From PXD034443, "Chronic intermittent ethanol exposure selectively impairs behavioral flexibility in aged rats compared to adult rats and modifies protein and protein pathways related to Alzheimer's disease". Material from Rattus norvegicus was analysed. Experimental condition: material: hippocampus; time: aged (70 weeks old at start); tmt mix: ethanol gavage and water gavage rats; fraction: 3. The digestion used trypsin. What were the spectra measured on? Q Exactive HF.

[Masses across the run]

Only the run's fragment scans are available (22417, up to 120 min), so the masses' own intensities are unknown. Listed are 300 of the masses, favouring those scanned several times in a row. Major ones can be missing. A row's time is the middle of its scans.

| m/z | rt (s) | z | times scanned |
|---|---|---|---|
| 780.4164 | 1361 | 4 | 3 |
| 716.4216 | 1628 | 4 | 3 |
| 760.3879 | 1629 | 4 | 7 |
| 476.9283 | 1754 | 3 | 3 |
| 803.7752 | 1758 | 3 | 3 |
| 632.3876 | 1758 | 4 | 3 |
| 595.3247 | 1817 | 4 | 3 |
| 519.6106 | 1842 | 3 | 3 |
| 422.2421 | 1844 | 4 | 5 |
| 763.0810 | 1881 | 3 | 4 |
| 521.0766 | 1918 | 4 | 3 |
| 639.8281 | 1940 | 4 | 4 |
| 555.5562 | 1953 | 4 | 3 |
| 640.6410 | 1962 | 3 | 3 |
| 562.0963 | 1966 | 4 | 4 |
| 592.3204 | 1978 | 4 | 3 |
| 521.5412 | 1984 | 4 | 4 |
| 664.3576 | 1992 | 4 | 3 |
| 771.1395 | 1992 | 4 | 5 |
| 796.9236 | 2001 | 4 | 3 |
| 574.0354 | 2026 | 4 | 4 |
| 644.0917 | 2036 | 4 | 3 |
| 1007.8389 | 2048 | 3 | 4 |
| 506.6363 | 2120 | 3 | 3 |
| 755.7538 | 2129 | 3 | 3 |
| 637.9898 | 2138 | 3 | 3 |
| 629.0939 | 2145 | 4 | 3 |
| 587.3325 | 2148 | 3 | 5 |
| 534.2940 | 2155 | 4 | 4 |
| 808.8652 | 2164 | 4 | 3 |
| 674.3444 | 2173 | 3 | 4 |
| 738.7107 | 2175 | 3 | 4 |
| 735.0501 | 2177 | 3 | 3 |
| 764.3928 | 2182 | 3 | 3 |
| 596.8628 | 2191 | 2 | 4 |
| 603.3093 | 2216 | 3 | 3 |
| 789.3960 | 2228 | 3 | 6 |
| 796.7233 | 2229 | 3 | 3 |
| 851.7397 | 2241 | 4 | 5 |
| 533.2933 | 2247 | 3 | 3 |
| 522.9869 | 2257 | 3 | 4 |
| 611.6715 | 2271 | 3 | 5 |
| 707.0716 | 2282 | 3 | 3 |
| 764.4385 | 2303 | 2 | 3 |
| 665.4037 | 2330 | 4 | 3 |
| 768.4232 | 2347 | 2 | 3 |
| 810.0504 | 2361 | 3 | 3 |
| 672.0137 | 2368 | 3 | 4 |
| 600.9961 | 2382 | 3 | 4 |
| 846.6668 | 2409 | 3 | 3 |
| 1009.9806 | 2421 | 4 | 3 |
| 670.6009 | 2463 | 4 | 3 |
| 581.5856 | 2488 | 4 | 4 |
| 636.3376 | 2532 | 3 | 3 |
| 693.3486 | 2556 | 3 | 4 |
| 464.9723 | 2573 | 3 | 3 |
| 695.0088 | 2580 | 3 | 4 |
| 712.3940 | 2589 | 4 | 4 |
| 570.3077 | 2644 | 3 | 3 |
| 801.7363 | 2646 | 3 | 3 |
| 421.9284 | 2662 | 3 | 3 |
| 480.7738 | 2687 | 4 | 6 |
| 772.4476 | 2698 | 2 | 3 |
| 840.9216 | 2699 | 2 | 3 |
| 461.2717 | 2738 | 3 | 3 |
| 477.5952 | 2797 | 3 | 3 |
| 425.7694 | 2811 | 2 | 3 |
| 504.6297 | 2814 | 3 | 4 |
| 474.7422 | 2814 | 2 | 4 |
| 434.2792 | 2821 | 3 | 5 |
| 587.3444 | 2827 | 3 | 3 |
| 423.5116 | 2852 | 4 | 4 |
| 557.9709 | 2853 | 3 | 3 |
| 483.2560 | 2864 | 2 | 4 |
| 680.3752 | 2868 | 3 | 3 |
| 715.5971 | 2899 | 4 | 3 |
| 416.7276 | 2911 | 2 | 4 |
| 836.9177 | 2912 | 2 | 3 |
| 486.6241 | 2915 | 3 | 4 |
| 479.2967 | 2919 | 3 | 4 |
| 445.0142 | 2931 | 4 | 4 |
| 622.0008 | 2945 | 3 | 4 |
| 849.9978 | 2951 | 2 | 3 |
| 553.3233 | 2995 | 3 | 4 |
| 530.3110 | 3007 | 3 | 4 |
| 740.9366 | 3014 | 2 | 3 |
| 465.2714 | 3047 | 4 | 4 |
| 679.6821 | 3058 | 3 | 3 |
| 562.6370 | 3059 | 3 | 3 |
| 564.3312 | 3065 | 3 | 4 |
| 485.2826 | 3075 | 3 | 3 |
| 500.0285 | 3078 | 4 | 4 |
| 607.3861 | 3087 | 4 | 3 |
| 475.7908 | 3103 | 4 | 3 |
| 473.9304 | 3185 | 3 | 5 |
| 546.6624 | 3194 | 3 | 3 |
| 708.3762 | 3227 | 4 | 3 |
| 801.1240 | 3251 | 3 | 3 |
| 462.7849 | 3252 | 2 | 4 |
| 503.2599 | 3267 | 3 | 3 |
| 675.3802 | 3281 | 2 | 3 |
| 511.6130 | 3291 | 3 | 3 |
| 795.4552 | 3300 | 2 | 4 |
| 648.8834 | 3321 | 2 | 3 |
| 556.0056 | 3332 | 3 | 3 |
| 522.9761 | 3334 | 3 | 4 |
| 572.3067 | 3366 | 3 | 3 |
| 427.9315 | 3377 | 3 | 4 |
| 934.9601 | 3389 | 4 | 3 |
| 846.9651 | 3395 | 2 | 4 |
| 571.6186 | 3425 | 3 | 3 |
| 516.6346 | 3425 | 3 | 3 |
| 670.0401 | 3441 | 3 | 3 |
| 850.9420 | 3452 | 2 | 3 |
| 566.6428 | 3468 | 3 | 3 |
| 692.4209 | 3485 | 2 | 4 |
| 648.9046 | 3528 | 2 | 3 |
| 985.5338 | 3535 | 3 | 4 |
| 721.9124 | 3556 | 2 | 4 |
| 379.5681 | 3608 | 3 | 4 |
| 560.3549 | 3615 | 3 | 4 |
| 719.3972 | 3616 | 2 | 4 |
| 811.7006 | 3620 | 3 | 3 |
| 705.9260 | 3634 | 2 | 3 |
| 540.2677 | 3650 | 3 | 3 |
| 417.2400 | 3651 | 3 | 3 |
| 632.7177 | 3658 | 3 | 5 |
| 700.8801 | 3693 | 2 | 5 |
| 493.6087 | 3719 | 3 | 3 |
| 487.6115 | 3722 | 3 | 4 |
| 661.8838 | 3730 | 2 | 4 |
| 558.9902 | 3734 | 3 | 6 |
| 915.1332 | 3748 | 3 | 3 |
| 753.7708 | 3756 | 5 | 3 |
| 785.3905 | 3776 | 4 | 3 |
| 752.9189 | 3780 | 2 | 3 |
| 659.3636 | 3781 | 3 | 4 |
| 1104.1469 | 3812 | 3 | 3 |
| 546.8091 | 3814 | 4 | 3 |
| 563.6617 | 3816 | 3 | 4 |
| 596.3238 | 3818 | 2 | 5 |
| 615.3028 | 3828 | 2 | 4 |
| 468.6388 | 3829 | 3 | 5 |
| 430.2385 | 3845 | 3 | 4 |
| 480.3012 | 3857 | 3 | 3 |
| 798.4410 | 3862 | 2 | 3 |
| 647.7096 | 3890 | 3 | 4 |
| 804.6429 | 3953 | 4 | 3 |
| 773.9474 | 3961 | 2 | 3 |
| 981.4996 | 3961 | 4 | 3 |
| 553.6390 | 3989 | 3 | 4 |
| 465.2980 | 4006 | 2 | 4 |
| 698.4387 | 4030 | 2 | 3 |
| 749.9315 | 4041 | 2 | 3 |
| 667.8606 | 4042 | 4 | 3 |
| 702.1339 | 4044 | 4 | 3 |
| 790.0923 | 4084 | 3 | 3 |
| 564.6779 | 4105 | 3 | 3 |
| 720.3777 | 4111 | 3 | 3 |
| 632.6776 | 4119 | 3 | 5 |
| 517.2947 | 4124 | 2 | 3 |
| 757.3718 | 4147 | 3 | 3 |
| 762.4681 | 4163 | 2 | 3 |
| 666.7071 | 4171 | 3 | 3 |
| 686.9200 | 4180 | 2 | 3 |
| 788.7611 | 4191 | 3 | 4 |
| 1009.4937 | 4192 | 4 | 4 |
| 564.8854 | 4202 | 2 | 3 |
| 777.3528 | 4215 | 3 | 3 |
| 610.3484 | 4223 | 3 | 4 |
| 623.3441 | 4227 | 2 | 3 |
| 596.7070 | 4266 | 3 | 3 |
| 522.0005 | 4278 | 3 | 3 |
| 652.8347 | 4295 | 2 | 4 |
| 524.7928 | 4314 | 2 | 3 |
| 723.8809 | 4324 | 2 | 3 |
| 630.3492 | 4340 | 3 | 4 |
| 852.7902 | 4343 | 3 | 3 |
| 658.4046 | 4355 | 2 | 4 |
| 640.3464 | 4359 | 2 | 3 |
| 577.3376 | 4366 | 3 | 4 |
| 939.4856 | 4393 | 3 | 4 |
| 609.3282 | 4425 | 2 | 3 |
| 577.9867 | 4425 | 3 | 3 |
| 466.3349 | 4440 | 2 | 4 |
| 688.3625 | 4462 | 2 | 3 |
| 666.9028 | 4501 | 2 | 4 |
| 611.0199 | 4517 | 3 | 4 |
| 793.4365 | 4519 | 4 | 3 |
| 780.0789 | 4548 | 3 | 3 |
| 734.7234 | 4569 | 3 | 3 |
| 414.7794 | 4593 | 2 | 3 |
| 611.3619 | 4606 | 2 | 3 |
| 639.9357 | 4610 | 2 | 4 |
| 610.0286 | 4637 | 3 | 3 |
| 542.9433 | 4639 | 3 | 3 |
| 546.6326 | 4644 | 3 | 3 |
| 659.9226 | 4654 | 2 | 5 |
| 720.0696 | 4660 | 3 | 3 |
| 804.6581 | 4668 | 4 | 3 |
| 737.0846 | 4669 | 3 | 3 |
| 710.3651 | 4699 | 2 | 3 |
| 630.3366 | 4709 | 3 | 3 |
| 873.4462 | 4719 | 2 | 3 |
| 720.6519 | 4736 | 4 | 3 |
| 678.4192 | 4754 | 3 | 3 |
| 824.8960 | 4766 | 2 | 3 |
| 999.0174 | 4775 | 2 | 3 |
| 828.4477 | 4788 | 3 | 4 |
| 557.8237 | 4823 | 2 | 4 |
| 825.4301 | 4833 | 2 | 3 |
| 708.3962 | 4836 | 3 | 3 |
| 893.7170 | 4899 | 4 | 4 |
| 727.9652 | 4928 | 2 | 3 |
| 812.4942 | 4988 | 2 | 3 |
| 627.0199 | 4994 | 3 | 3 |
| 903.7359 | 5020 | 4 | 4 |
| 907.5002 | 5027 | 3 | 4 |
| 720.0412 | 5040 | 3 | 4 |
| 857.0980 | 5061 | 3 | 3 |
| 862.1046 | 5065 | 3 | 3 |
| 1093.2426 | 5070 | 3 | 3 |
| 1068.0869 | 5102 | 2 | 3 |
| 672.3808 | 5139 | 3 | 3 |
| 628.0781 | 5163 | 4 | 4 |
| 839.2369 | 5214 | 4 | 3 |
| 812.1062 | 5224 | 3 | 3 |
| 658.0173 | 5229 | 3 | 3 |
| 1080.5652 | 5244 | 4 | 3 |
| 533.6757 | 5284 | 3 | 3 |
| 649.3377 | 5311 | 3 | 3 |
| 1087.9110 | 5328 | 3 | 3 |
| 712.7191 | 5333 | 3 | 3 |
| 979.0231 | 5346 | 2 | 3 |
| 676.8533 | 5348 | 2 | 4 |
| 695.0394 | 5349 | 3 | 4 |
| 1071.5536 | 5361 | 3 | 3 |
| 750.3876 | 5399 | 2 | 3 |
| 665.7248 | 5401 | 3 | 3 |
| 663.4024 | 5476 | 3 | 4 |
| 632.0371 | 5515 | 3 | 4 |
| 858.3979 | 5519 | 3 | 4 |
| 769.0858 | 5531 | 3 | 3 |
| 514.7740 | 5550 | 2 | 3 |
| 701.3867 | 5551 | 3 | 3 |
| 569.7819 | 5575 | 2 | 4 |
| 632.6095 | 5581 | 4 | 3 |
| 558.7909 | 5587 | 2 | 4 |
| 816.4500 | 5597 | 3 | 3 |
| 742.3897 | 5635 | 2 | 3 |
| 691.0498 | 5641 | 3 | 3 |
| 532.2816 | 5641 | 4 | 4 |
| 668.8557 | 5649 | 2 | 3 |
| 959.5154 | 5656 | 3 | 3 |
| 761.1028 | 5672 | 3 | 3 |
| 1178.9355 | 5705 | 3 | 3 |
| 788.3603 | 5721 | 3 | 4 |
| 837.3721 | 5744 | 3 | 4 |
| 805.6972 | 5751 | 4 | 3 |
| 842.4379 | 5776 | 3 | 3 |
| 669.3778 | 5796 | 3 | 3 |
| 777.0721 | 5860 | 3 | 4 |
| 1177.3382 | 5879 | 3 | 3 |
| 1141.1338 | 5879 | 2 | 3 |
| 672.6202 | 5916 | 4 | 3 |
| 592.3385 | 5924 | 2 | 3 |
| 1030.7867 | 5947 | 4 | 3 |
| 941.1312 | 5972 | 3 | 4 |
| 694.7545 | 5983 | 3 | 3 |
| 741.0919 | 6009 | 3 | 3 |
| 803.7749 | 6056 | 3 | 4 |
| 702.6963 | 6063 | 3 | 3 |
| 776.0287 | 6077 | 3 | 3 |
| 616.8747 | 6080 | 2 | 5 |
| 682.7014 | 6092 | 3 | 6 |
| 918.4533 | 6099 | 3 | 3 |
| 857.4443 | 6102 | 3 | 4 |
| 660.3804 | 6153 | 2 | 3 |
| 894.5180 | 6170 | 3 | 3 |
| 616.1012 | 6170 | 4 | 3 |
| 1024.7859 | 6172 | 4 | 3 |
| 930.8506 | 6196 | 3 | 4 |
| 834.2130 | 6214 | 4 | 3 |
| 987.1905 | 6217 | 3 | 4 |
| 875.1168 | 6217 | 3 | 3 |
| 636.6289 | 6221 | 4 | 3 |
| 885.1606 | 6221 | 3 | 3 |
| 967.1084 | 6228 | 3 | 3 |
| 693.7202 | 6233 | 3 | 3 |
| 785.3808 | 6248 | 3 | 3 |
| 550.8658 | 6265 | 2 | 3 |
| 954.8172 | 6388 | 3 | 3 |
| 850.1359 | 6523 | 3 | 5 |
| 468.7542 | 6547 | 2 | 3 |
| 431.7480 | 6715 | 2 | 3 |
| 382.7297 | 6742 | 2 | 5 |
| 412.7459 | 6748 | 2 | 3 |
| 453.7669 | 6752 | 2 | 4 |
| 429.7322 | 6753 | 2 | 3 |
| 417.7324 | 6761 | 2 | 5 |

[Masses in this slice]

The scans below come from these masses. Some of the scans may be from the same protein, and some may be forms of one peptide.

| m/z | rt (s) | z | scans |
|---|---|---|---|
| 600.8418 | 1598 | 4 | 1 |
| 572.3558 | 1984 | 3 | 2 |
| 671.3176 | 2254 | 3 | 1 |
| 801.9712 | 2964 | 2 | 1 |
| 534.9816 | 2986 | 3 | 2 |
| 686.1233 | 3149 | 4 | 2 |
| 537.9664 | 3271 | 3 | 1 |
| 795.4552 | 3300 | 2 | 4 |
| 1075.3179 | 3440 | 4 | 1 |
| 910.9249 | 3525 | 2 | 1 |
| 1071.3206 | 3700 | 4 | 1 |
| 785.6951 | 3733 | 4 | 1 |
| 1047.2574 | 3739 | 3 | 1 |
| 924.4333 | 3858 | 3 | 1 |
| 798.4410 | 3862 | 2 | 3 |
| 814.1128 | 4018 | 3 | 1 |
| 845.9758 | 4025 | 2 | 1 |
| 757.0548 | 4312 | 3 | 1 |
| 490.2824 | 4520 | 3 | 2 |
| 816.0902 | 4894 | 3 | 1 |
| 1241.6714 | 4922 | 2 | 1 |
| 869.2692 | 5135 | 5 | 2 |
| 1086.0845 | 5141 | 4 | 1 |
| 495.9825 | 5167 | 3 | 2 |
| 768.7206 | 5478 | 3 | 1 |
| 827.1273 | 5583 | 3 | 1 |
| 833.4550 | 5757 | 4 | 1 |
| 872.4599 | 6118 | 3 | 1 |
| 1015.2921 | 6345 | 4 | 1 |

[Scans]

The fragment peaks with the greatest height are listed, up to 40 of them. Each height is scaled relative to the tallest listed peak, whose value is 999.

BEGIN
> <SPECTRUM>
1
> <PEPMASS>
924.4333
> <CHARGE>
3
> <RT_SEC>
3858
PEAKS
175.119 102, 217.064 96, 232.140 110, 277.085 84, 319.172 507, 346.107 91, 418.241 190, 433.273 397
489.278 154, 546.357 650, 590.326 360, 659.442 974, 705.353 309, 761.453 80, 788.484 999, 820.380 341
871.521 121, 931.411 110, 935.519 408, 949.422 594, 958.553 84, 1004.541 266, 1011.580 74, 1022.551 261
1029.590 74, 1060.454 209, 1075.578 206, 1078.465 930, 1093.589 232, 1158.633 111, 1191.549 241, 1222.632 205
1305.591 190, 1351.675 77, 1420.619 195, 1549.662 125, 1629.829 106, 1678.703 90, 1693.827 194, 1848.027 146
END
What each peak is:
  175.12 y1
  232.14 y2
  319.17 y3
  418.24 y4
  489.28 y5
  590.33 y6
  705.35 y7
  820.38 y8
  949.42 y9
  1078.47 y10
  1191.55 y11
  1305.59 y12
  1420.62 y13
  1549.66 y14
  1678.70 y15
  433.27 b1
  546.36 b2
  659.44 b3
  788.48 b4
  935.52 b5
  1022.55 b6
  1093.59 b7
  1222.63 b8
  1351.68 b9
  1693.83 b12
  931.41 y9-H2O
  1060.45 y10-H2O
  871.52 b5-CH4SO
  958.55 b6-CH4SO
  1004.54 b6-H2O
  1029.59 b7-CH4SO
  1075.58 b7-H2O
  1158.63 b8-CH4SO
  1629.83 b12-CH4SO
  277.09 EM(ox) internal
Best hit: (tmtpro)-QILEM(ox)SAEEDNLEEDDTAVSGR
Assignment confidence: 99%
Source protein: Protein bassoon (Bsn, O88778)

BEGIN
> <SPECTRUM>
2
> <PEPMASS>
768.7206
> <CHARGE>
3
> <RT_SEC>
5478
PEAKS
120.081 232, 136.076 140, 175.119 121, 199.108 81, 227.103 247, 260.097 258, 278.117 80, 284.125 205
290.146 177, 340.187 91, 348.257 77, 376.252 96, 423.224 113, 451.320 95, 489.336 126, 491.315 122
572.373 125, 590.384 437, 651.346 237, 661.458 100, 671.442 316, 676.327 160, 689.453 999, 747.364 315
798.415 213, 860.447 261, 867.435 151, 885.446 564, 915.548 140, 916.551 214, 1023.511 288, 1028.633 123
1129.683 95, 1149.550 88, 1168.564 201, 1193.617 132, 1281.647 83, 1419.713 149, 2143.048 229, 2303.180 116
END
What each peak is:
  175.12 y1
  290.15 y2
  676.33 y6
  747.36 y7
  860.45 y8
  1023.51 y9
  1193.62 y11
  1419.71 y13
  491.32 b2
  651.35 b3
  798.42 b4
  885.45 b5
  1168.56 b8
  1281.65 b9
  867.44 b5-H2O
  199.11 PE-CO internal
  227.10 PE internal
  284.13 PEG internal
  120.08 immonium F
  136.08 immonium Y
Best hit: (tmtpro)-SVC(cam)FSPEGLYLATVADDR
Assignment confidence: 99%
Source protein: WD repeat and SOCS box-containing protein 2 (Wsb2, A6J1N7)

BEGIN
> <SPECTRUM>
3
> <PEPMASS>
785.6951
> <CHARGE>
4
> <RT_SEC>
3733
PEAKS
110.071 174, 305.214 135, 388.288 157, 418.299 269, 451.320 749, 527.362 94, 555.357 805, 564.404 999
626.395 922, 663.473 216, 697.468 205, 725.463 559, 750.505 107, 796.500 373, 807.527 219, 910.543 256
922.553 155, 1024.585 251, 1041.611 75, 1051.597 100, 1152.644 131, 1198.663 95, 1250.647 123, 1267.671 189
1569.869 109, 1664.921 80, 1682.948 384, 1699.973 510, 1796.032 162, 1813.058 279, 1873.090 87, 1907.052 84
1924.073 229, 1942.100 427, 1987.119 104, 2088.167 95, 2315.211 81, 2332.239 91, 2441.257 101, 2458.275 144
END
What each peak is:
  451.32 y1
  564.40 y2
  663.47 y3
  750.51 y4
  807.53 y5
  922.55 y6
  1051.60 y7
  1198.66 y8
  1873.09 y11
  418.30 b1
  555.36 b2
  626.40 b3
  725.46 b4
  796.50 b5
  910.54 b6
  1024.59 b7
  1152.64 b8
  1267.67 b9
  1699.97 b10
  1813.06 b11
  1942.10 b12
  1250.65 b9-NH3
  1682.95 b10-NH3
  1796.03 b11-NH3
  1924.07 b12-H2O
  2315.21 b15-H2O
  527.36 a2
  697.47 a4
  110.07 immonium H
  305.21 whole tag
Best hit: (tmtpro)-IHAVANNQDK(tmtpro)LEFEDGSVLK(tmtpro)
Assignment confidence: 99%
Source protein: Ubiquitin carboxyl-terminal hydrolase isozyme L1 (Uchl1, Q00981)

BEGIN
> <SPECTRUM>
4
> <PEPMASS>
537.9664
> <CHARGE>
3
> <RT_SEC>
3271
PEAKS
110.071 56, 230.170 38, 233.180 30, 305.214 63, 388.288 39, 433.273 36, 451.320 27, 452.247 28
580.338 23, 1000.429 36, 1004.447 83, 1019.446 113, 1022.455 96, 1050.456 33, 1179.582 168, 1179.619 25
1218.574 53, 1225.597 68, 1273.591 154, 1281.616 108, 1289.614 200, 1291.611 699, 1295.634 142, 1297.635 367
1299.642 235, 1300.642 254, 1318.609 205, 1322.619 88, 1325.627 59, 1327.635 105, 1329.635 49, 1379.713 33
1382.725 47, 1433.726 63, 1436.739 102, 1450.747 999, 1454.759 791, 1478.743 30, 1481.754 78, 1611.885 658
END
What each peak is: nothing assigned
Best hit: not identified

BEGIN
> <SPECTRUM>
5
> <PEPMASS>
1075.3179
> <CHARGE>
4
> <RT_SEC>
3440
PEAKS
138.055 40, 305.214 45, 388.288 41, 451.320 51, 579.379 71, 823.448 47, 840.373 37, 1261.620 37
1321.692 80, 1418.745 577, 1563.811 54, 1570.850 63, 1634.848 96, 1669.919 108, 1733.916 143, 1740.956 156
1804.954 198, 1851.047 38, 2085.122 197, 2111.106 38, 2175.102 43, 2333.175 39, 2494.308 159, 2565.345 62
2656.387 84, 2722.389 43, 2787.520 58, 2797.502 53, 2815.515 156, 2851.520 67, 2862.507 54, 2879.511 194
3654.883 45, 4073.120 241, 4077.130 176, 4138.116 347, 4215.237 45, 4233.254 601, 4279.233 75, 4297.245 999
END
What each peak is:
  451.32 y1
  579.38 y2
  823.45 y4
  1321.69 y10
  1418.75 y11
  1851.05 y12
  2494.31 y18
  2565.35 y19
  1563.81 b12
  1634.85 b13
  1733.92 b14
  1804.95 b15
  2175.10 b19
  1570.85 b13-CH4SO
  1669.92 b14-CH4SO
  1740.96 b15-CH4SO
  2111.11 b19-CH4SO
  2862.51 b22-H2O
  305.21 whole tag
Best hit: (tmtpro)-VGSSM(ox)RPSLEAQAVAPSGEWSK(tmtpro)PPSGSAVEDQK(tmtpro)
Assignment confidence: 90%
Source protein: Protein bassoon (Bsn, O88778)

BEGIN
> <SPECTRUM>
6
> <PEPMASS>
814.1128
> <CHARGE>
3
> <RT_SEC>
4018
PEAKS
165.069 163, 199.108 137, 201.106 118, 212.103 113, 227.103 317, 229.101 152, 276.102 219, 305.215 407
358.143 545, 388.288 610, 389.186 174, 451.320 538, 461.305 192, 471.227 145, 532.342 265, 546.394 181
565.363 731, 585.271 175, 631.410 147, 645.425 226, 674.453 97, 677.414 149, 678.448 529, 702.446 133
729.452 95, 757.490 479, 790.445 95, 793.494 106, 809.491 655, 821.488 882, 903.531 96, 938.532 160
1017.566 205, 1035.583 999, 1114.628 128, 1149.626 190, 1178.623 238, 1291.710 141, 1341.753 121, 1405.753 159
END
What each peak is:
  451.32 y1
  565.36 y2
  678.45 y3
  809.49 y4
  938.53 y5
  1035.58 y6
  1149.63 y7
  276.10 b2
  389.19 b3
  821.49 b4
  1178.62 b7
  1291.71 b8
  1405.75 b9
  1017.57 y6-H2O
  212.10 b2-CH4SO
  757.49 b4-CH4SO
  1114.63 b7-CH4SO
  1341.75 b9-CH4SO
  793.49 a4
  199.11 PE-CO internal
  201.11 PM-CO internal
  227.10 PE internal
  229.10 PM internal
  358.14 PME internal
  471.23 PMEI internal
  546.39 LK(tmtpro) internal
  585.27 PMEIN internal
  674.45 QLK(tmtpro) internal
  790.45 K(tmtpro)PME internal
  305.22 whole tag
Best hit: M(ox)QLK(tmtpro)PMEINPEMLNK(tmtpro)
Assignment confidence: 99%
Source protein: Ubiquitin carboxyl-terminal hydrolase isozyme L1 (Uchl1, Q00981)

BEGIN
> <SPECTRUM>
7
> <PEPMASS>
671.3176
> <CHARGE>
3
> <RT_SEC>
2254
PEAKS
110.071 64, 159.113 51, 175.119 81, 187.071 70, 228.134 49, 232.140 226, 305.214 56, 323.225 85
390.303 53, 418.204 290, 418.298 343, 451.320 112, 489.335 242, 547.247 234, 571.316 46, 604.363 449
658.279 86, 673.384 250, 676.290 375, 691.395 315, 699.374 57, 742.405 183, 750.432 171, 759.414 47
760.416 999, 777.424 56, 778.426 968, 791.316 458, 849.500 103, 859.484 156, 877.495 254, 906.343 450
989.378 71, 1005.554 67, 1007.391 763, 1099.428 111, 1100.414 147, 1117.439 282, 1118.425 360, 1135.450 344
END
What each peak is:
  175.12 y1
  232.14 y2
  418.20 y4
  547.25 y5
  676.29 y6
  791.32 y7
  906.34 y8
  1007.39 y9
  1135.45 y10
  418.30 b1
  489.34 b2
  604.36 b3
  691.40 b4
  778.43 b5
  877.50 b6
  1005.55 b7
  658.28 y6-H2O
  989.38 y9-H2O
  1117.44 y10-H2O
  1118.43 y10-NH3
  673.38 b4-H2O
  760.42 b5-H2O
  859.48 b6-H2O
  390.30 a1
  750.43 a5
  849.50 a6
  187.07 AD internal
  228.13 VQ internal
  305.21 whole tag
Best hit: (tmtpro)-IADSSVQTDDEEGEGR
Assignment confidence: 99%
Source protein: Protein bassoon (Bsn, O88778)

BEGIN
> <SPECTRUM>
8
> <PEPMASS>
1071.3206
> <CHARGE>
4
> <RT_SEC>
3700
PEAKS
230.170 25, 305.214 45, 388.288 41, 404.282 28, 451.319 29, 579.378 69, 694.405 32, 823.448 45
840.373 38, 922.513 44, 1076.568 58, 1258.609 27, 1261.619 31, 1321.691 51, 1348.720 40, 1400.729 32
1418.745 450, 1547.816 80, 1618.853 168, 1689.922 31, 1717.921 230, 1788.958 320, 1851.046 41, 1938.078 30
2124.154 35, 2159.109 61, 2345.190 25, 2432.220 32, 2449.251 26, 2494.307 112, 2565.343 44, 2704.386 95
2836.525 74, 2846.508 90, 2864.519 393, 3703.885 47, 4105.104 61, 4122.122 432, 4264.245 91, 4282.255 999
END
Compared with scan 5, this peptide measures about 15.99 Da lighter. The peaks in common include scan 5's y1, y2, y4, y10, y11, y12, y18 and y19. Moved by the same mass: scan 5's b12 to 1547.82, b13 to 1618.85, b14 to 1717.92, b15 to 1788.96, b19 to 2159.11.
What each peak is:
  451.32 y1
  579.38 y2
  694.41 y3
  823.45 y4
  1321.69 y10
  1418.75 y11
  1851.05 y12
  1938.08 y13
  2124.15 y14
  2494.31 y18
  2565.34 y19
  404.28 b1
  922.51 b6
  1348.72 b10
  1547.82 b12
  1618.85 b13
  1717.92 b14
  1788.96 b15
  2159.11 b19
  2345.19 b20
  2432.22 b21
  2864.52 b22
  3703.89 b31
  1400.73 y11-H2O
  2846.51 b22-H2O
  1689.92 a14
  2836.53 a22
  4282.26 p
  305.21 whole tag
Best hit: (tmtpro)-VGSSMRPSLEAQAVAPSGEWSK(tmtpro)PPSGSAVEDQK(tmtpro)
Assignment confidence: 99%
Source protein: Protein bassoon (Bsn, O88778)

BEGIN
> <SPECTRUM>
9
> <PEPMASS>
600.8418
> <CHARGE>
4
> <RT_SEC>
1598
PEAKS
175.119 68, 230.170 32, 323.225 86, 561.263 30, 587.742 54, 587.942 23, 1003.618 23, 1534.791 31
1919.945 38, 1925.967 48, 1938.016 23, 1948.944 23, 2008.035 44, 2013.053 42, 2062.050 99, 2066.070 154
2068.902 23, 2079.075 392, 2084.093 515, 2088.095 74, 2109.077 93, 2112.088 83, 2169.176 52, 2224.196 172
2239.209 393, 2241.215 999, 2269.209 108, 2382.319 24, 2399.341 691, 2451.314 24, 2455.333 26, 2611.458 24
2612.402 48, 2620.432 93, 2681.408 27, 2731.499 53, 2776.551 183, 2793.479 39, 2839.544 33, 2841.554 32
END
What each peak is:
  175.12 y1
  561.26 y4
  1534.79 y9
  1003.62 b3
Best hit: (tmtpro)-EK(tmtpro)HFQK(tmtpro)EEQER
Assignment confidence: 90%
Source protein: Microtubule-associated protein 7 (Map7, A0ABK0L9L9)

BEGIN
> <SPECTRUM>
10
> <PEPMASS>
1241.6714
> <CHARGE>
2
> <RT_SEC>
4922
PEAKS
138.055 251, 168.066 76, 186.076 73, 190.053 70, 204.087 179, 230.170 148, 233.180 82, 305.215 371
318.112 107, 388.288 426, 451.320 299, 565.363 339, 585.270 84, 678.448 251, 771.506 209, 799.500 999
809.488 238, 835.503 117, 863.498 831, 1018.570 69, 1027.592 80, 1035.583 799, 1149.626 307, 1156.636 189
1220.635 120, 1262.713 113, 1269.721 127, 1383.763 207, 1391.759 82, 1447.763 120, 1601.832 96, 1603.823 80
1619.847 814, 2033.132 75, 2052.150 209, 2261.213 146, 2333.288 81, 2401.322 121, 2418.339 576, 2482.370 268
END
Compared with scan 6, the neutral mass is about 42.01 Da heavier. Shared peaks include that scan's y1, y2, y3, y4, y6 and y7. Shifted by that mass: that scan's b2 to 318.11, b4 to 863.50, b7 to 1220.64, b9 to 1447.76.
What each peak is:
  451.32 y1
  565.36 y2
  678.45 y3
  809.49 y4
  1035.58 y6
  1149.63 y7
  1262.71 y8
  1391.76 y9
  1619.85 y11
  2052.15 y12
  190.05 b1
  318.11 b2
  863.50 b4
  1220.64 b7
  1447.76 b9
  1601.83 y11-H2O
  799.50 b4-CH4SO
  1027.59 b6-CH4SO
  1156.64 b7-CH4SO
  1269.72 b8-CH4SO
  1383.76 b9-CH4SO
  835.50 a4
  585.27 PMEIN internal
  771.51 QLK(tmtpro)P internal
  305.22 whole tag
Best hit: (ac)-M(ox)QLK(tmtpro)PMEINPEMLNK(tmtpro)
Assignment confidence: 99%
Source protein: Ubiquitin carboxyl-terminal hydrolase isozyme L1 (Uchl1, Q00981)

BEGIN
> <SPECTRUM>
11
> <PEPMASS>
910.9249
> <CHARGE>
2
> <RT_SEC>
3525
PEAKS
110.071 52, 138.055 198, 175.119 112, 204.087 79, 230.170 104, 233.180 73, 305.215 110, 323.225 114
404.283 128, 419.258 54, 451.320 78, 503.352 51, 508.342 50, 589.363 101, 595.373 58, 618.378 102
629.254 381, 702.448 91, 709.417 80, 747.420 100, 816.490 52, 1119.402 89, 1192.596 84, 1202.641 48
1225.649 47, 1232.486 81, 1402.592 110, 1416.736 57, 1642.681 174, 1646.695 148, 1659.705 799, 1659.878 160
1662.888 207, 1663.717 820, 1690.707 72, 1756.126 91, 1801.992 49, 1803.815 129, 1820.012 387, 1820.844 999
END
What each peak is:
  175.12 y1
  629.25 y4
  1119.40 y8
  1232.49 y9
  1402.59 y11
  419.26 b1
  589.36 b3
  702.45 b4
  816.49 b5
  1192.60 b8
  1820.84 p
  305.22 whole tag
Best hit: (tmtpro)-NGLLNC(cam)TDC(cam)YMR
Assignment confidence: 99%
Source protein: LIM and calponin homology domains 1 (Limch1, A0A8I5XVC5)

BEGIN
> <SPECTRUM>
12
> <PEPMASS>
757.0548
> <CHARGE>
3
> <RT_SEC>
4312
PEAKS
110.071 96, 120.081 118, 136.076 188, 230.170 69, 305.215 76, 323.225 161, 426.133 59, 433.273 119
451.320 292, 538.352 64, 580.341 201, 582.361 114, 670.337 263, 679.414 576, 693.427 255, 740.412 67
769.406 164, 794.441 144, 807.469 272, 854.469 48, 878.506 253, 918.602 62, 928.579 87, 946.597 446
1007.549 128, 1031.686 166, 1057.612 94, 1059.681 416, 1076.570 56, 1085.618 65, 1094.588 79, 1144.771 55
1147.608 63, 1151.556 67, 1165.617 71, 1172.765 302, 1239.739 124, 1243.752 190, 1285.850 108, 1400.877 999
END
What each peak is:
  451.32 y1
  582.36 y2
  679.41 y3
  794.44 y4
  433.27 b1
  580.34 b2
  693.43 b3
  807.47 b4
  878.51 b5
  1007.55 b6
  1094.59 b7
  1165.62 b8
  1076.57 b7-H2O
  1147.61 b8-H2O
  426.13 YM(ox)D internal
  120.08 immonium F
  136.08 immonium Y
  305.22 whole tag
Best hit: (tmtpro)-QFLNAESAYM(ox)DPMK(tmtpro)
Assignment confidence: 99%
Source protein: Protein bassoon (Bsn, O88778)

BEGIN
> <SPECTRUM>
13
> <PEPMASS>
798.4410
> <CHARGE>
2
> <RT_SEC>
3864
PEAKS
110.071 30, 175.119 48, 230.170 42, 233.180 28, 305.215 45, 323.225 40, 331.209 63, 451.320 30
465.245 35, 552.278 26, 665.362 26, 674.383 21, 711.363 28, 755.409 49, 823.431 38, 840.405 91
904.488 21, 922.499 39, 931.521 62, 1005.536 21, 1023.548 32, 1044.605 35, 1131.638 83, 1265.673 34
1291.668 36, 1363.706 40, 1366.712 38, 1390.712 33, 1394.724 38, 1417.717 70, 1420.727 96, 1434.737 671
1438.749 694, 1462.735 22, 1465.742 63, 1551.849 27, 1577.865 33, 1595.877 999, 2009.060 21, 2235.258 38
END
What each peak is:
  175.12 y1
  331.21 y3
  674.38 y6
  931.52 y9
  1044.61 y10
  1131.64 y11
  465.25 b1
  552.28 b2
  665.36 b3
  823.43 b5
  922.50 b6
  1023.55 b7
  1265.67 b9
  904.49 b6-H2O
  1005.54 b7-H2O
  1595.88 p
  305.22 whole tag
Best hit: (tmtpro)-C(cam)SLGTVTLEVGR
Assignment confidence: 99%
Source protein: Multiple PDZ domain protein (Mpdz, O55164)

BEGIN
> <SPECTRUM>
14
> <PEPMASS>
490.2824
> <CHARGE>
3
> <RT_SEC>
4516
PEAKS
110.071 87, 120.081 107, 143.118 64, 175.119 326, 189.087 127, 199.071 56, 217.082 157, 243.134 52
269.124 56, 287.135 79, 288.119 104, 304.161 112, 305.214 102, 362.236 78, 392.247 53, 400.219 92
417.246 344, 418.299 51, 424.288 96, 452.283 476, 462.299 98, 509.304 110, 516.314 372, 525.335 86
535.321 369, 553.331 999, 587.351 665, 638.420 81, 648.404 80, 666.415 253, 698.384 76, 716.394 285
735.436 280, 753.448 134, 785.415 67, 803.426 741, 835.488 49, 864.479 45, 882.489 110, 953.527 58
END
What each peak is:
  175.12 y1
  304.16 y2
  417.25 y3
  516.31 y4
  587.35 y5
  716.39 y6
  803.43 y7
  452.28 b1
  553.33 b2
  666.42 b3
  753.45 b4
  882.49 b5
  953.53 b6
  287.14 y2-NH3
  400.22 y3-NH3
  698.38 y6-H2O
  785.42 y7-H2O
  535.32 b2-H2O
  648.40 b3-H2O
  735.44 b4-H2O
  864.48 b5-H2O
  424.29 a1
  525.34 a2
  638.42 a3
  189.09 SE-CO internal
  199.07 SE-H2O internal
  217.08 SE internal
  243.13 LE internal
  288.12 SEA internal
  120.08 immonium F
  305.21 whole tag
Best hit: (tmtpro)-FTISEAVLER
Assignment confidence: 99%
Source protein: LIM and calponin homology domains 1 (Limch1, A0A8I5XVC5)

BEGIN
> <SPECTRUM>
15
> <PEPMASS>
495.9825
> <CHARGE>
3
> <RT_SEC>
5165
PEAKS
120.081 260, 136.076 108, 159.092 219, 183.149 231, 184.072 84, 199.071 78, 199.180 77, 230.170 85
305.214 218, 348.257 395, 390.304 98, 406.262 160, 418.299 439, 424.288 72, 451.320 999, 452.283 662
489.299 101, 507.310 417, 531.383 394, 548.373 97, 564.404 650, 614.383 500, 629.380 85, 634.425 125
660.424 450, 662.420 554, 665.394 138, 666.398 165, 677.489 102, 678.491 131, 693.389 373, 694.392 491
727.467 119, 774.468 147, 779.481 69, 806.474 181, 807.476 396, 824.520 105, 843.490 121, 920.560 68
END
What each peak is:
  451.32 y1
  614.38 y2
  727.47 y3
  824.52 y4
  452.28 b1
  662.42 b3
  424.29 a1
  634.43 a3
  120.08 immonium F
  136.08 immonium Y
  305.21 whole tag
Best hit: (tmtpro)-FPLPIYK(tmtpro)
Assignment confidence: 99%
Source protein: Solute carrier family 23 member 2 (Slc23a2, Q9WTW8)

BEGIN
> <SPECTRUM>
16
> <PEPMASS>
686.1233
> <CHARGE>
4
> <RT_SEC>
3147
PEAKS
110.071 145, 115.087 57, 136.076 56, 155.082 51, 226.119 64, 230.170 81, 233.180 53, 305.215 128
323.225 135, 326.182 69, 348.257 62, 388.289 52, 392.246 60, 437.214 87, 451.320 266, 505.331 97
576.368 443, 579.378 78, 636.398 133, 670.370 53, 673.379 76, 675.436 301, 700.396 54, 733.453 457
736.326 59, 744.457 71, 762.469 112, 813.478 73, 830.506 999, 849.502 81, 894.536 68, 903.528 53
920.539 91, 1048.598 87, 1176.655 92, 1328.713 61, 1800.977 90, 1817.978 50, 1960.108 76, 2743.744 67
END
What each peak is:
  451.32 y1
  579.38 y2
  636.40 y3
  733.45 y4
  830.51 y5
  392.25 b1
  505.33 b2
  576.37 b3
  675.44 b4
  762.47 b5
  849.50 b6
  920.54 b7
  1048.60 b8
  1176.66 b9
  813.48 y5-NH3
  744.46 b5-H2O
  155.08 PG internal
  226.12 QP internal
  437.21 PGGPQ internal
  305.22 whole tag
Best hit: (tmtpro)-SLAVSSAQQPDSPGGPQPPGQK(tmtpro)
Assignment confidence: 99%
Source protein: Intracellular hyaluronan-binding protein 4 (Habp4, A1L1K8)

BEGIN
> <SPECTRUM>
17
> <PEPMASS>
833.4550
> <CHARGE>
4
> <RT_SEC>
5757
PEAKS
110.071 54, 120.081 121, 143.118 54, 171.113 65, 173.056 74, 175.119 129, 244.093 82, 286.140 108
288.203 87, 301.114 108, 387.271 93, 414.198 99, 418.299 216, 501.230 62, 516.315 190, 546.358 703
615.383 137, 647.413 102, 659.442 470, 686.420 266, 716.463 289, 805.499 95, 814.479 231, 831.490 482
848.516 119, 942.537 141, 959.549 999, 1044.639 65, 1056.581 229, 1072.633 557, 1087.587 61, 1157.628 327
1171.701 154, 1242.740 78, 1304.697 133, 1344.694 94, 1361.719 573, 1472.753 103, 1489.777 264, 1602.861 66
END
What each peak is:
  175.12 y1
  288.20 y2
  387.27 y3
  516.32 y4
  615.38 y5
  686.42 y6
  814.48 y7
  942.54 y8
  1056.58 y9
  1157.63 y10
  1304.70 y11
  1361.72 y12
  1489.78 y13
  1602.86 y14
  418.30 b1
  546.36 b2
  659.44 b3
  716.46 b4
  831.49 b5
  959.55 b6
  1072.63 b7
  1171.70 b8
  1242.74 b9
  1344.69 y12-NH3
  1472.75 y13-NH3
  1044.64 a7
  143.12 IG-CO internal
  171.11 IG internal
  173.06 GD internal
  244.09 DQ internal
  286.14 IGD internal
  301.11 GDQ internal
  414.20 QIGD internal
  120.08 immonium F
Best hit: (tmtpro)-IQIGDQIVAVDGTNLQGFTNQQAVEVLR
Assignment confidence: 99%
Source protein: Multiple PDZ domain protein (Mpdz, O55164)

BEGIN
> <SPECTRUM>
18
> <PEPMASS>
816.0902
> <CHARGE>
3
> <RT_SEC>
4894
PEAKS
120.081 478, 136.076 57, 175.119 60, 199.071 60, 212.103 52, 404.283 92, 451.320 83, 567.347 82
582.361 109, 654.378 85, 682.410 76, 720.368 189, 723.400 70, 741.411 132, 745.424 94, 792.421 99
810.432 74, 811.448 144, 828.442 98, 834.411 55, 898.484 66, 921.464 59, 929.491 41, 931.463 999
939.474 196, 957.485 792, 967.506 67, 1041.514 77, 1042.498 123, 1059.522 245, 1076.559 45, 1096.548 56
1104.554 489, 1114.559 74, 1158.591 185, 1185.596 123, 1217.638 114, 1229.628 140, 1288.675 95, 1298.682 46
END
What each peak is:
  175.12 y1
  720.37 y6
  834.41 y7
  931.46 y8
  1059.52 y9
  1158.59 y10
  1229.63 y11
  404.28 b1
  567.35 b2
  654.38 b3
  741.41 b4
  828.44 b5
  957.49 b6
  1104.55 b7
  1217.64 b8
  1288.68 b9
  1041.51 y9-H2O
  1042.50 y9-NH3
  723.40 b4-H2O
  810.43 b5-H2O
  939.47 b6-H2O
  929.49 a6
  1076.56 a7
  212.10 PN internal
  120.08 immonium F
  136.08 immonium Y
Best hit: (tmtpro)-VYSSSEFLAVQPNPTFAER
Assignment confidence: 99%
Source protein: non-specific serine/threonine protein kinase (Mast3, A0A8I6A5R8)

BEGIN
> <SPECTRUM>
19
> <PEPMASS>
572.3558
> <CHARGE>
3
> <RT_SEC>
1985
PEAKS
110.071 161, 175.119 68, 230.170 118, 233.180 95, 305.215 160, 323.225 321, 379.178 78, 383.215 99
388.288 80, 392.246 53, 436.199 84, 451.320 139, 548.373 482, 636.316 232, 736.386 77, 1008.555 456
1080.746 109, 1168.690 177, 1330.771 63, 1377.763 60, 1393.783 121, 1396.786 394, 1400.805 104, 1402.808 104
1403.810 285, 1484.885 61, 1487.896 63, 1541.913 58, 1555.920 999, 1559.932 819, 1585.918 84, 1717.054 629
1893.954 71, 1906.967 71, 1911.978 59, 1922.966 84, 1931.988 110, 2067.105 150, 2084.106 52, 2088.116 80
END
What each peak is:
  451.32 y1
  548.37 y2
  392.25 b1
  636.32 b3
  305.22 whole tag
Best hit: (tmtpro)-SEDVK(tmtpro)PK(tmtpro)
Assignment confidence: 90%
Source protein: LIM and calponin homology domains 1 (Limch1, A0A8I5XVC5)

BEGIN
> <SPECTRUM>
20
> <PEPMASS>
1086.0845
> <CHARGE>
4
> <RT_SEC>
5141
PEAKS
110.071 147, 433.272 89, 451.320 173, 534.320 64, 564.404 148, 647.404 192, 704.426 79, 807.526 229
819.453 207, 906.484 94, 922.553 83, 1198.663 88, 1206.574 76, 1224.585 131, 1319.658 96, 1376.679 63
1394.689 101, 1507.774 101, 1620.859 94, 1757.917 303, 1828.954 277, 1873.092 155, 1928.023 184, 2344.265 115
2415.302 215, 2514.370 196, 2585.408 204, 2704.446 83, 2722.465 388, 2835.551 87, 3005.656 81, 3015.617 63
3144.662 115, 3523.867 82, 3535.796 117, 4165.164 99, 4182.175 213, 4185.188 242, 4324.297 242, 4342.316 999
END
Relative to scan 3, this peptide measures about 1201.56 Da heavier. The peaks in common include that scan's y1, y2, y5, y6, y8 and y11.
What each peak is:
  451.32 y1
  564.40 y2
  807.53 y5
  922.55 y6
  1198.66 y8
  1873.09 y11
  2344.27 y15
  2415.30 y16
  2514.37 y17
  2585.41 y18
  2722.47 y19
  2835.55 y20
  3005.66 y22
  3523.87 y27
  433.27 b1
  534.32 b2
  647.40 b3
  704.43 b4
  2704.45 y19-H2O
  1206.57 b9-NH3
  1319.66 b10-NH3
  1376.68 b11-NH3
  110.07 immonium H
Best hit: (tmtpro)-QTIGNSC(cam)GTIGLIHAVANNQDK(tmtpro)LEFEDGSVLK(tmtpro)
Assignment confidence: 99%
Source protein: Ubiquitin carboxyl-terminal hydrolase isozyme L1 (Uchl1, Q00981)

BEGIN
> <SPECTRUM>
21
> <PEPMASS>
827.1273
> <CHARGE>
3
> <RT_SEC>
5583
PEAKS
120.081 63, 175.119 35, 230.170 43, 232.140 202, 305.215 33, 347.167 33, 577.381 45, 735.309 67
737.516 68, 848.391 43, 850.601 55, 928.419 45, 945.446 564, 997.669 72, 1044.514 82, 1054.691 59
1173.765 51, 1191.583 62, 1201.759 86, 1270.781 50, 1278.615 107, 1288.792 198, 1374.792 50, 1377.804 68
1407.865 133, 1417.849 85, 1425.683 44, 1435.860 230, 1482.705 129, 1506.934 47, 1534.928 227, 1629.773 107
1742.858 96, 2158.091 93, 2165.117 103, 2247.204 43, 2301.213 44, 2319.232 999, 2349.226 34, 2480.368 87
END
What each peak is:
  175.12 y1
  232.14 y2
  347.17 y3
  735.31 y6
  848.39 y7
  945.45 y8
  1044.51 y9
  1191.58 y10
  1278.62 y11
  1425.68 y12
  1482.71 y13
  1629.77 y14
  1742.86 y15
  737.52 b1
  850.60 b2
  997.67 b3
  1054.69 b4
  1201.76 b5
  1288.79 b6
  1435.86 b7
  1534.93 b8
  928.42 y8-NH3
  1270.78 b6-H2O
  1417.85 b7-H2O
  1173.77 a5
  1407.87 a7
  1506.93 a8
  120.08 immonium F
  305.22 whole tag
Best hit: (tmtpro)-K(tmtpro)LFGFSFVPLMQEDGR
Assignment confidence: 99%
Source protein: Dedicator of cytokinesis protein 4 (Dock4, A0A8I5ZNR8)

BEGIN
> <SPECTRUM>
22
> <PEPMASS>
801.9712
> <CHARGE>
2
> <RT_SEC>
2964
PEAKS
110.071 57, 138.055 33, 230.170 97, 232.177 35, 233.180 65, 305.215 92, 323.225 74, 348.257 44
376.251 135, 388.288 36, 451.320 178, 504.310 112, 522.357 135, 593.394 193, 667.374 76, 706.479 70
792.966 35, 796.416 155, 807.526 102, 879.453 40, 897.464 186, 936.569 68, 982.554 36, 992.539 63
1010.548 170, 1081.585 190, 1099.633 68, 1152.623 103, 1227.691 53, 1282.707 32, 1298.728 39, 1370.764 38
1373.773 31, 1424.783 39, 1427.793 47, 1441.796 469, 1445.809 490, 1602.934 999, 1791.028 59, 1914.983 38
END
What each peak is:
  451.32 y1
  522.36 y2
  593.39 y3
  706.48 y4
  807.53 y5
  936.57 y6
  1099.63 y7
  1227.69 y8
  376.25 b1
  504.31 b2
  667.37 b3
  796.42 b4
  897.46 b5
  1010.55 b6
  1081.59 b7
  1152.62 b8
  879.45 b5-H2O
  992.54 b6-H2O
  348.26 a1
  982.55 a6
  792.97 p-H2O²⁺
  1602.93 p
  305.22 whole tag
Best hit: (tmtpro)-AQYETIAAK(tmtpro)
Assignment confidence: 99%
Source protein: Desmin (Des, P48675)

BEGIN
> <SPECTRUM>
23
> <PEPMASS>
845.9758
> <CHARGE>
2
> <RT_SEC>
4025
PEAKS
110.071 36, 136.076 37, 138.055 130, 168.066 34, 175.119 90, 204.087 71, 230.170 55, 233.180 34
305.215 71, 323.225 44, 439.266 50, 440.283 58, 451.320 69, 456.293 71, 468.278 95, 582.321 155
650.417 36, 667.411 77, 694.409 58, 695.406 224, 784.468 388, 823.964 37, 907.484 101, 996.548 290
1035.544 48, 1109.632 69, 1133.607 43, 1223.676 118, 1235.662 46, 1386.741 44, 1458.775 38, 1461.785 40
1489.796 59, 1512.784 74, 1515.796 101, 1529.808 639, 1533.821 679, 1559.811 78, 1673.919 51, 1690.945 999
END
What each peak is:
  175.12 y1
  456.29 y4
  784.47 y7
  996.55 y9
  1109.63 y10
  1223.68 y11
  468.28 b1
  582.32 b2
  695.41 b3
  907.48 b5
  1035.54 b6
  1235.66 b8
  439.27 y4-NH3
  440.28 a1
  667.41 a3
  1690.95 p
  136.08 immonium Y
  305.22 whole tag
Best hit: (tmtpro)-YNLPN(deam)QVTPLAR
Assignment confidence: 99%
Source protein: Protein bassoon (Bsn, O88778)

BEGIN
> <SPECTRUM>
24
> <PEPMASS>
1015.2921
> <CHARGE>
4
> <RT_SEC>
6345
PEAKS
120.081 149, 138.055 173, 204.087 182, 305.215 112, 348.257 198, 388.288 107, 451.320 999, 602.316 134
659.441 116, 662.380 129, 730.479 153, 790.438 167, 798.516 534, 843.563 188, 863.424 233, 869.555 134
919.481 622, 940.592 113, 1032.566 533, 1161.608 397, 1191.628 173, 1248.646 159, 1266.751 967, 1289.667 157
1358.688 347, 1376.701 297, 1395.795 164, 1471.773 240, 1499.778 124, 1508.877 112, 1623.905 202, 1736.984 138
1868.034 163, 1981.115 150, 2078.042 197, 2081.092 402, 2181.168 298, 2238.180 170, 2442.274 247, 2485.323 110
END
What each peak is:
  451.32 y1
  798.52 y4
  869.56 y5
  940.59 y6
  1266.75 y10
  1395.80 y11
  1508.88 y12
  1623.91 y13
  1736.98 y14
  1868.03 y15
  1981.12 y16
  662.38 b4
  790.44 b5
  919.48 b6
  1032.57 b7
  1161.61 b8
  1289.67 b9
  1376.70 b10
  2078.04 b16
  1358.69 b10-H2O
  1471.77 b11-H2O
  348.26 a1
  305.22 whole tag
Best hit: (tmtpro)-AASQQEIEQSIETLNMLMLDLEPASAAAPLHK(tmtpro)
Assignment confidence: 99%
Source protein: Tensin 1 (Tns1, A0A8I6A656)

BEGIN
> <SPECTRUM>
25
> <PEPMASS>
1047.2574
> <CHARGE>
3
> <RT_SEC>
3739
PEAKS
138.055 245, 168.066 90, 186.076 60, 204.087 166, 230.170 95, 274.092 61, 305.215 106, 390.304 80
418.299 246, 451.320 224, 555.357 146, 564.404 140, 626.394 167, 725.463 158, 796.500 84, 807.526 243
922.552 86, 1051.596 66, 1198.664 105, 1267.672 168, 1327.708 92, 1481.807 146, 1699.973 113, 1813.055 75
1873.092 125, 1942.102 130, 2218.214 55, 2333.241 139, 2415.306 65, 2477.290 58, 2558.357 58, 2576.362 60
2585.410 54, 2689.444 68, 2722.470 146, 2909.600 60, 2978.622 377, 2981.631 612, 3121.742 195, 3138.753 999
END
Same neutral mass as scan 3, in a different charge state and at about the same time. Recurring here: that scan's b12, y1, y2, y5, y6, y7, y8 and y11.
What each peak is:
  451.32 y1
  564.40 y2
  807.53 y5
  922.55 y6
  1051.60 y7
  1198.66 y8
  1327.71 y9
  1873.09 y11
  2415.31 y16
  2585.41 y18
  2722.47 y19
  418.30 b1
  555.36 b2
  626.39 b3
  725.46 b4
  796.50 b5
  1267.67 b9
  1699.97 b10
  1813.06 b11
  1942.10 b12
  2218.21 b14
  2333.24 b15
  2477.29 b17
  2576.36 b18
  2689.44 b19
  2558.36 b18-H2O
  390.30 a1
  305.22 whole tag
Best hit: (tmtpro)-IHAVANNQDK(tmtpro)LEFEDGSVLK(tmtpro)
Assignment confidence: 99%
Source protein: Ubiquitin carboxyl-terminal hydrolase isozyme L1 (Uchl1, Q00981)

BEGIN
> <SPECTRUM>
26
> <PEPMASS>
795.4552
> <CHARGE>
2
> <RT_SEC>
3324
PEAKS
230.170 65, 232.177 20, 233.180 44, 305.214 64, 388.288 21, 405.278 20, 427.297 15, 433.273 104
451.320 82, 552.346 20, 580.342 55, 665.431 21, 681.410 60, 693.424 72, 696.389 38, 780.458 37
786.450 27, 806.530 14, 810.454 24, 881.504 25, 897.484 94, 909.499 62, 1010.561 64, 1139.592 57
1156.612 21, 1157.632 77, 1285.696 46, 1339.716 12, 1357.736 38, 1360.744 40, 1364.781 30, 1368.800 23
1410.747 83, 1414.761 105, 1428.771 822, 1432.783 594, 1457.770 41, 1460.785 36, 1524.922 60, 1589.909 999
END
What each peak is:
  451.32 y1
  681.41 y3
  810.45 y4
  897.48 y5
  1157.63 y7
  433.27 b1
  580.34 b2
  693.42 b3
  780.46 b4
  909.50 b5
  1139.59 b7
  405.28 a1
  552.35 a2
  665.43 a3
  881.50 a5
  786.45 p-H2O²⁺
  1589.91 p
  305.21 whole tag
Best hit: (tmtpro)-QFLSETEK(tmtpro)
Assignment confidence: 99%
Source protein: Ubiquitin carboxyl-terminal hydrolase isozyme L1 (Uchl1, Q00981)

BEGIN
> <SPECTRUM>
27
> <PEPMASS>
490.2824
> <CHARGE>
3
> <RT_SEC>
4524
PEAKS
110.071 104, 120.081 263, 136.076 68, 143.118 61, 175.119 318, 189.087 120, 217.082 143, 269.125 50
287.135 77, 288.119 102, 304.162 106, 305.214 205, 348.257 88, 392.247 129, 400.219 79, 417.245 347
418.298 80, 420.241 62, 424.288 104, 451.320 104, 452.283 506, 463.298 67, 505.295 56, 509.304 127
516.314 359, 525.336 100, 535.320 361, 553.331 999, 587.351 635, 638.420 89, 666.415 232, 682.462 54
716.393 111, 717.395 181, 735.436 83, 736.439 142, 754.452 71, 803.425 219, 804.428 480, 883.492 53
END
Same precursor as scan 14 and at about the same time. The peaks in common include that scan's b3, y1, y2, y3, y4, y5, y6 and y7.
What each peak is:
  175.12 y1
  304.16 y2
  417.25 y3
  516.31 y4
  587.35 y5
  716.39 y6
  803.43 y7
  452.28 b1
  553.33 b2
  666.42 b3
  287.14 y2-NH3
  400.22 y3-NH3
  535.32 b2-H2O
  735.44 b4-H2O
  424.29 a1
  525.34 a2
  638.42 a3
  189.09 SE-CO internal
  217.08 SE internal
  288.12 SEA internal
  120.08 immonium F
  305.21 whole tag
Best hit: (tmtpro)-FTISEAVLER
Assignment confidence: 99%
Source protein: LIM and calponin homology domains 1 (Limch1, A0A8I5XVC5)

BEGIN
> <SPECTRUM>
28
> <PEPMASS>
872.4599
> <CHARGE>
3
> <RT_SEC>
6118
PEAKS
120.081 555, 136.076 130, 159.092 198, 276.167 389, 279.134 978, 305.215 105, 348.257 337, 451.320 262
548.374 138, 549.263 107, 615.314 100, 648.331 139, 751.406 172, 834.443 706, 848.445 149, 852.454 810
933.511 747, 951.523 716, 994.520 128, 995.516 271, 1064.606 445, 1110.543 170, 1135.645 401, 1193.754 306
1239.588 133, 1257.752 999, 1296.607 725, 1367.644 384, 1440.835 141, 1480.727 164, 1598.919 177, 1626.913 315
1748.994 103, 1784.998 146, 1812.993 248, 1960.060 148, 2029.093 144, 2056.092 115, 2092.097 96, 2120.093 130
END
What each peak is:
  276.17 y2
  549.26 y5
  648.33 y6
  848.45 y8
  995.52 y9
  1110.54 y10
  1239.59 y11
  1296.61 y12
  1367.64 y13
  1480.73 y14
  751.41 b5
  852.45 b6
  951.52 b7
  1064.61 b8
  1135.65 b9
  834.44 b6-H2O
  933.51 b7-H2O
  348.26 a1
  120.08 immonium F
  305.22 whole tag
Best hit: (tmtpro)-AFNGGTVLAIAGEDFSIVASDTR
Assignment confidence: 99%
Source protein: Proteasome subunit beta type-1 (Psmb1, P18421)

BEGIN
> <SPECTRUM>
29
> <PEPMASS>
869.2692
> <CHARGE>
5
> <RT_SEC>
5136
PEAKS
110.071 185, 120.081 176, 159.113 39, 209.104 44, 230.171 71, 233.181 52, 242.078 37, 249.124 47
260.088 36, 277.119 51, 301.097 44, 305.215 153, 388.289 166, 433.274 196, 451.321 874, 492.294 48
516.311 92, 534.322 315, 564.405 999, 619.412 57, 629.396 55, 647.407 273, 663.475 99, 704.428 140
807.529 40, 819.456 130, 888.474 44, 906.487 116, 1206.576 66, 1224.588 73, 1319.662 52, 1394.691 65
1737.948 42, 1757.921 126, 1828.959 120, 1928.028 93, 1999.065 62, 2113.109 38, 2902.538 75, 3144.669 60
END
Compared with scan 20, the neutral mass is about 1.00 Da heavier. Recurring here: scan 20's b1, b2, b3, b4, y1, y2 and y5.
What each peak is:
  451.32 y1
  564.41 y2
  663.48 y3
  807.53 y5
  433.27 b1
  534.32 b2
  647.41 b3
  704.43 b4
  819.46 b5
  906.49 b6
  1224.59 b9
  1394.69 b11
  1757.92 b14
  1828.96 b15
  1928.03 b16
  1999.07 b17
  2113.11 b18
  2902.54 b22
  3144.67 b24
  516.31 b2-H2O
  629.40 b3-H2O
  888.47 b6-H2O
  1206.58 b9-H2O
  1319.66 b10-H2O
  619.41 a3
  209.10 HA internal
  242.08 GN(deam)S-H2O internal
  249.12 EF-CO internal
  260.09 GN(deam)S internal
  277.12 EF internal
  110.07 immonium H
  120.08 immonium F
  305.22 whole tag
Best hit: (tmtpro)-QTIGN(deam)SC(cam)GTIGLIHAVANNQDK(tmtpro)LEFEDGSVLK(tmtpro)
Assignment confidence: 99%
Source protein: Ubiquitin carboxyl-terminal hydrolase isozyme L1 (Uchl1, Q00981)

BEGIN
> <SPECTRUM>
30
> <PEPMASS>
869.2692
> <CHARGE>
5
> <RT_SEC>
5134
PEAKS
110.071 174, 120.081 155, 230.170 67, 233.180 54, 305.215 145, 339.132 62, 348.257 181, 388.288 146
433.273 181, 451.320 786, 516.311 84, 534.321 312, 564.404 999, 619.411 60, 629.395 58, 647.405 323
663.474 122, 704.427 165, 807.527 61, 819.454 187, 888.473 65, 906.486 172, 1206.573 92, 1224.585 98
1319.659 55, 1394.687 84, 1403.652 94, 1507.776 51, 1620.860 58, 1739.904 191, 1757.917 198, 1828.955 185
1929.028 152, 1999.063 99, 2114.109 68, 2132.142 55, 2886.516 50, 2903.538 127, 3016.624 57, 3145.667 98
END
Same precursor as scan 29 and at about the same time. Recurring here: scan 29's b11, b14, b15, b17, y1, y2, y3 and y5.
What each peak is:
  451.32 y1
  564.40 y2
  663.47 y3
  807.53 y5
  433.27 b1
  534.32 b2
  647.41 b3
  704.43 b4
  819.45 b5
  906.49 b6
  1224.59 b9
  1394.69 b11
  1507.78 b12
  1620.86 b13
  1757.92 b14
  1828.96 b15
  1999.06 b17
  516.31 b2-H2O
  629.40 b3-H2O
  888.47 b6-H2O
  1206.57 b9-H2O
  1319.66 b10-H2O
  1739.90 b14-H2O
  619.41 a3
  110.07 immonium H
  120.08 immonium F
  305.22 whole tag
Best hit: (tmtpro)-QTIGN(deam)SC(cam)GTIGLIHAVANNQDK(tmtpro)LEFEDGSVLK(tmtpro)
Assignment confidence: 99%
Source protein: Ubiquitin carboxyl-terminal hydrolase isozyme L1 (Uchl1, Q00981)

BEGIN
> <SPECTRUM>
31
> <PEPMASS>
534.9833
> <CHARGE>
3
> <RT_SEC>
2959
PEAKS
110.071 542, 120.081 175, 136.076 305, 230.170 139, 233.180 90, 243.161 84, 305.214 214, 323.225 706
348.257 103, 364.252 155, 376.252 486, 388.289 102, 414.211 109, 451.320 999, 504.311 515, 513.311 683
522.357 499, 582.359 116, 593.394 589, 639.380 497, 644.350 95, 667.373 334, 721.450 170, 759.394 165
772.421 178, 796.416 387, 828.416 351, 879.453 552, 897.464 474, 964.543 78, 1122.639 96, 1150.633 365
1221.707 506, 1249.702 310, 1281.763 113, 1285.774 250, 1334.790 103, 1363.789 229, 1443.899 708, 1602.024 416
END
The same neutral mass as scan 22, in a different charge state and at about the same time. The peaks in common include that scan's b1, b2, b3, b4, b5, y1, y2 and y3.
What each peak is:
  451.32 y1
  522.36 y2
  593.39 y3
  376.25 b1
  504.31 b2
  667.37 b3
  796.42 b4
  897.46 b5
  879.45 b5-H2O
  348.26 a1
  639.38 a3
  136.08 immonium Y
  305.21 whole tag
Best hit: (tmtpro)-AQYETIAAK(tmtpro)
Assignment confidence: 99%
Source protein: Desmin (Des, P48675)

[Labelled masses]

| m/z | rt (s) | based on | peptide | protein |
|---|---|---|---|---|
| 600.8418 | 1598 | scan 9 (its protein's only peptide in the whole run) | (tmtpro)-EK(tmtpro)HFQK(tmtpro)EEQER | Map7 (rests on one peptide) |
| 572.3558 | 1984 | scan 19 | (tmtpro)-SEDVK(tmtpro)PK(tmtpro) | Limch1 |
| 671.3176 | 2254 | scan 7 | (tmtpro)-IADSSVQTDDEEGEGR | Bsn |
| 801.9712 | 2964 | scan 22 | (tmtpro)-AQYETIAAK(tmtpro) | Des |
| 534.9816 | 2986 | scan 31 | (tmtpro)-AQYETIAAK(tmtpro) | Des |
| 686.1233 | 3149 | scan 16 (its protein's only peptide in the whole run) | (tmtpro)-SLAVSSAQQPDSPGGPQPPGQK(tmtpro) | Habp4 (rests on one peptide) |
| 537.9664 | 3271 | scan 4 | unlabelled | - |
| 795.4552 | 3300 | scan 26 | (tmtpro)-QFLSETEK(tmtpro) | Uchl1 |
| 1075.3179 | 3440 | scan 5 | (tmtpro)-VGSSM(ox)RPSLEAQAVAPSGEWSK(tmtpro)PPSGSAVEDQK(tmtpro) | Bsn |
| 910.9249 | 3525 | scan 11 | (tmtpro)-NGLLNC(cam)TDC(cam)YMR | Limch1 |
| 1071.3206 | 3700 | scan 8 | (tmtpro)-VGSSMRPSLEAQAVAPSGEWSK(tmtpro)PPSGSAVEDQK(tmtpro) | Bsn |
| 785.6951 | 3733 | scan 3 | (tmtpro)-IHAVANNQDK(tmtpro)LEFEDGSVLK(tmtpro) | Uchl1 |
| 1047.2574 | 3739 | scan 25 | (tmtpro)-IHAVANNQDK(tmtpro)LEFEDGSVLK(tmtpro) | Uchl1 |
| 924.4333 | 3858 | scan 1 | (tmtpro)-QILEM(ox)SAEEDNLEEDDTAVSGR | Bsn |
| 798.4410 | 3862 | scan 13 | (tmtpro)-C(cam)SLGTVTLEVGR | Mpdz |
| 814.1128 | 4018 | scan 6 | M(ox)QLK(tmtpro)PMEINPEMLNK(tmtpro) | Uchl1 |
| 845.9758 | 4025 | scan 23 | (tmtpro)-YNLPN(deam)QVTPLAR | Bsn |
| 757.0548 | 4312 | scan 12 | (tmtpro)-QFLNAESAYM(ox)DPMK(tmtpro) | Bsn |
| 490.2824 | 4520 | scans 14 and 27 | (tmtpro)-FTISEAVLER | Limch1 |
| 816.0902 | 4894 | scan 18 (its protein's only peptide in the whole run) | (tmtpro)-VYSSSEFLAVQPNPTFAER | Mast3 (rests on one peptide) |
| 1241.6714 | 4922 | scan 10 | (ac)-M(ox)QLK(tmtpro)PMEINPEMLNK(tmtpro) | Uchl1 |
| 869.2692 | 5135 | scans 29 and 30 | (tmtpro)-QTIGN(deam)SC(cam)GTIGLIHAVANNQDK(tmtpro)LEFEDGSVLK(tmtpro) | Uchl1 |
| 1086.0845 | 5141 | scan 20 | (tmtpro)-QTIGNSC(cam)GTIGLIHAVANNQDK(tmtpro)LEFEDGSVLK(tmtpro) | Uchl1 |
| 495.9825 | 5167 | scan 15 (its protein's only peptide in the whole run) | (tmtpro)-FPLPIYK(tmtpro) | Slc23a2 (rests on one peptide) |
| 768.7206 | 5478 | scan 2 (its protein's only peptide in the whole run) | (tmtpro)-SVC(cam)FSPEGLYLATVADDR | Wsb2 (rests on one peptide) |
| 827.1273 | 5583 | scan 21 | (tmtpro)-K(tmtpro)LFGFSFVPLMQEDGR | Dock4 |
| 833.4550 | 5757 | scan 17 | (tmtpro)-IQIGDQIVAVDGTNLQGFTNQQAVEVLR | Mpdz |
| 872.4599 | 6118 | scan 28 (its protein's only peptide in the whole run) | (tmtpro)-AFNGGTVLAIAGEDFSIVASDTR | Psmb1 (rests on one peptide) |
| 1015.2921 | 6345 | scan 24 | (tmtpro)-AASQQEIEQSIETLNMLMLDLEPASAAAPLHK(tmtpro) | Tns1 |

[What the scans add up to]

- Scans 1, 5, 7, 8, 12 and 23: 5 peptides of Protein bassoon (Bsn, O88778). These scans cover residues 724-756, 842-863, 1285-1298, 1795-1806 and 2574-2589 of its 3938 residues.
- Scans 3, 6, 10, 20, 25, 26, 29 and 30: 4 peptides of Ubiquitin carboxyl-terminal hydrolase isozyme L1 (Uchl1, Q00981). These scans cover residues 1-15 and 84-123 of its 223 residues.
- Scans 11, 14, 19 and 27: 3 peptides of LIM and calponin homology domains 1 (Limch1, A0A8I5XVC5). These scans cover residues 900-909, 1428-1434 and 1540-1551 of its 1561 residues.
- Scans 13 and 17: 2 peptides of Multiple PDZ domain protein (Mpdz, O55164). These scans cover residues 422-449 and 1778-1789 of its 2054 residues.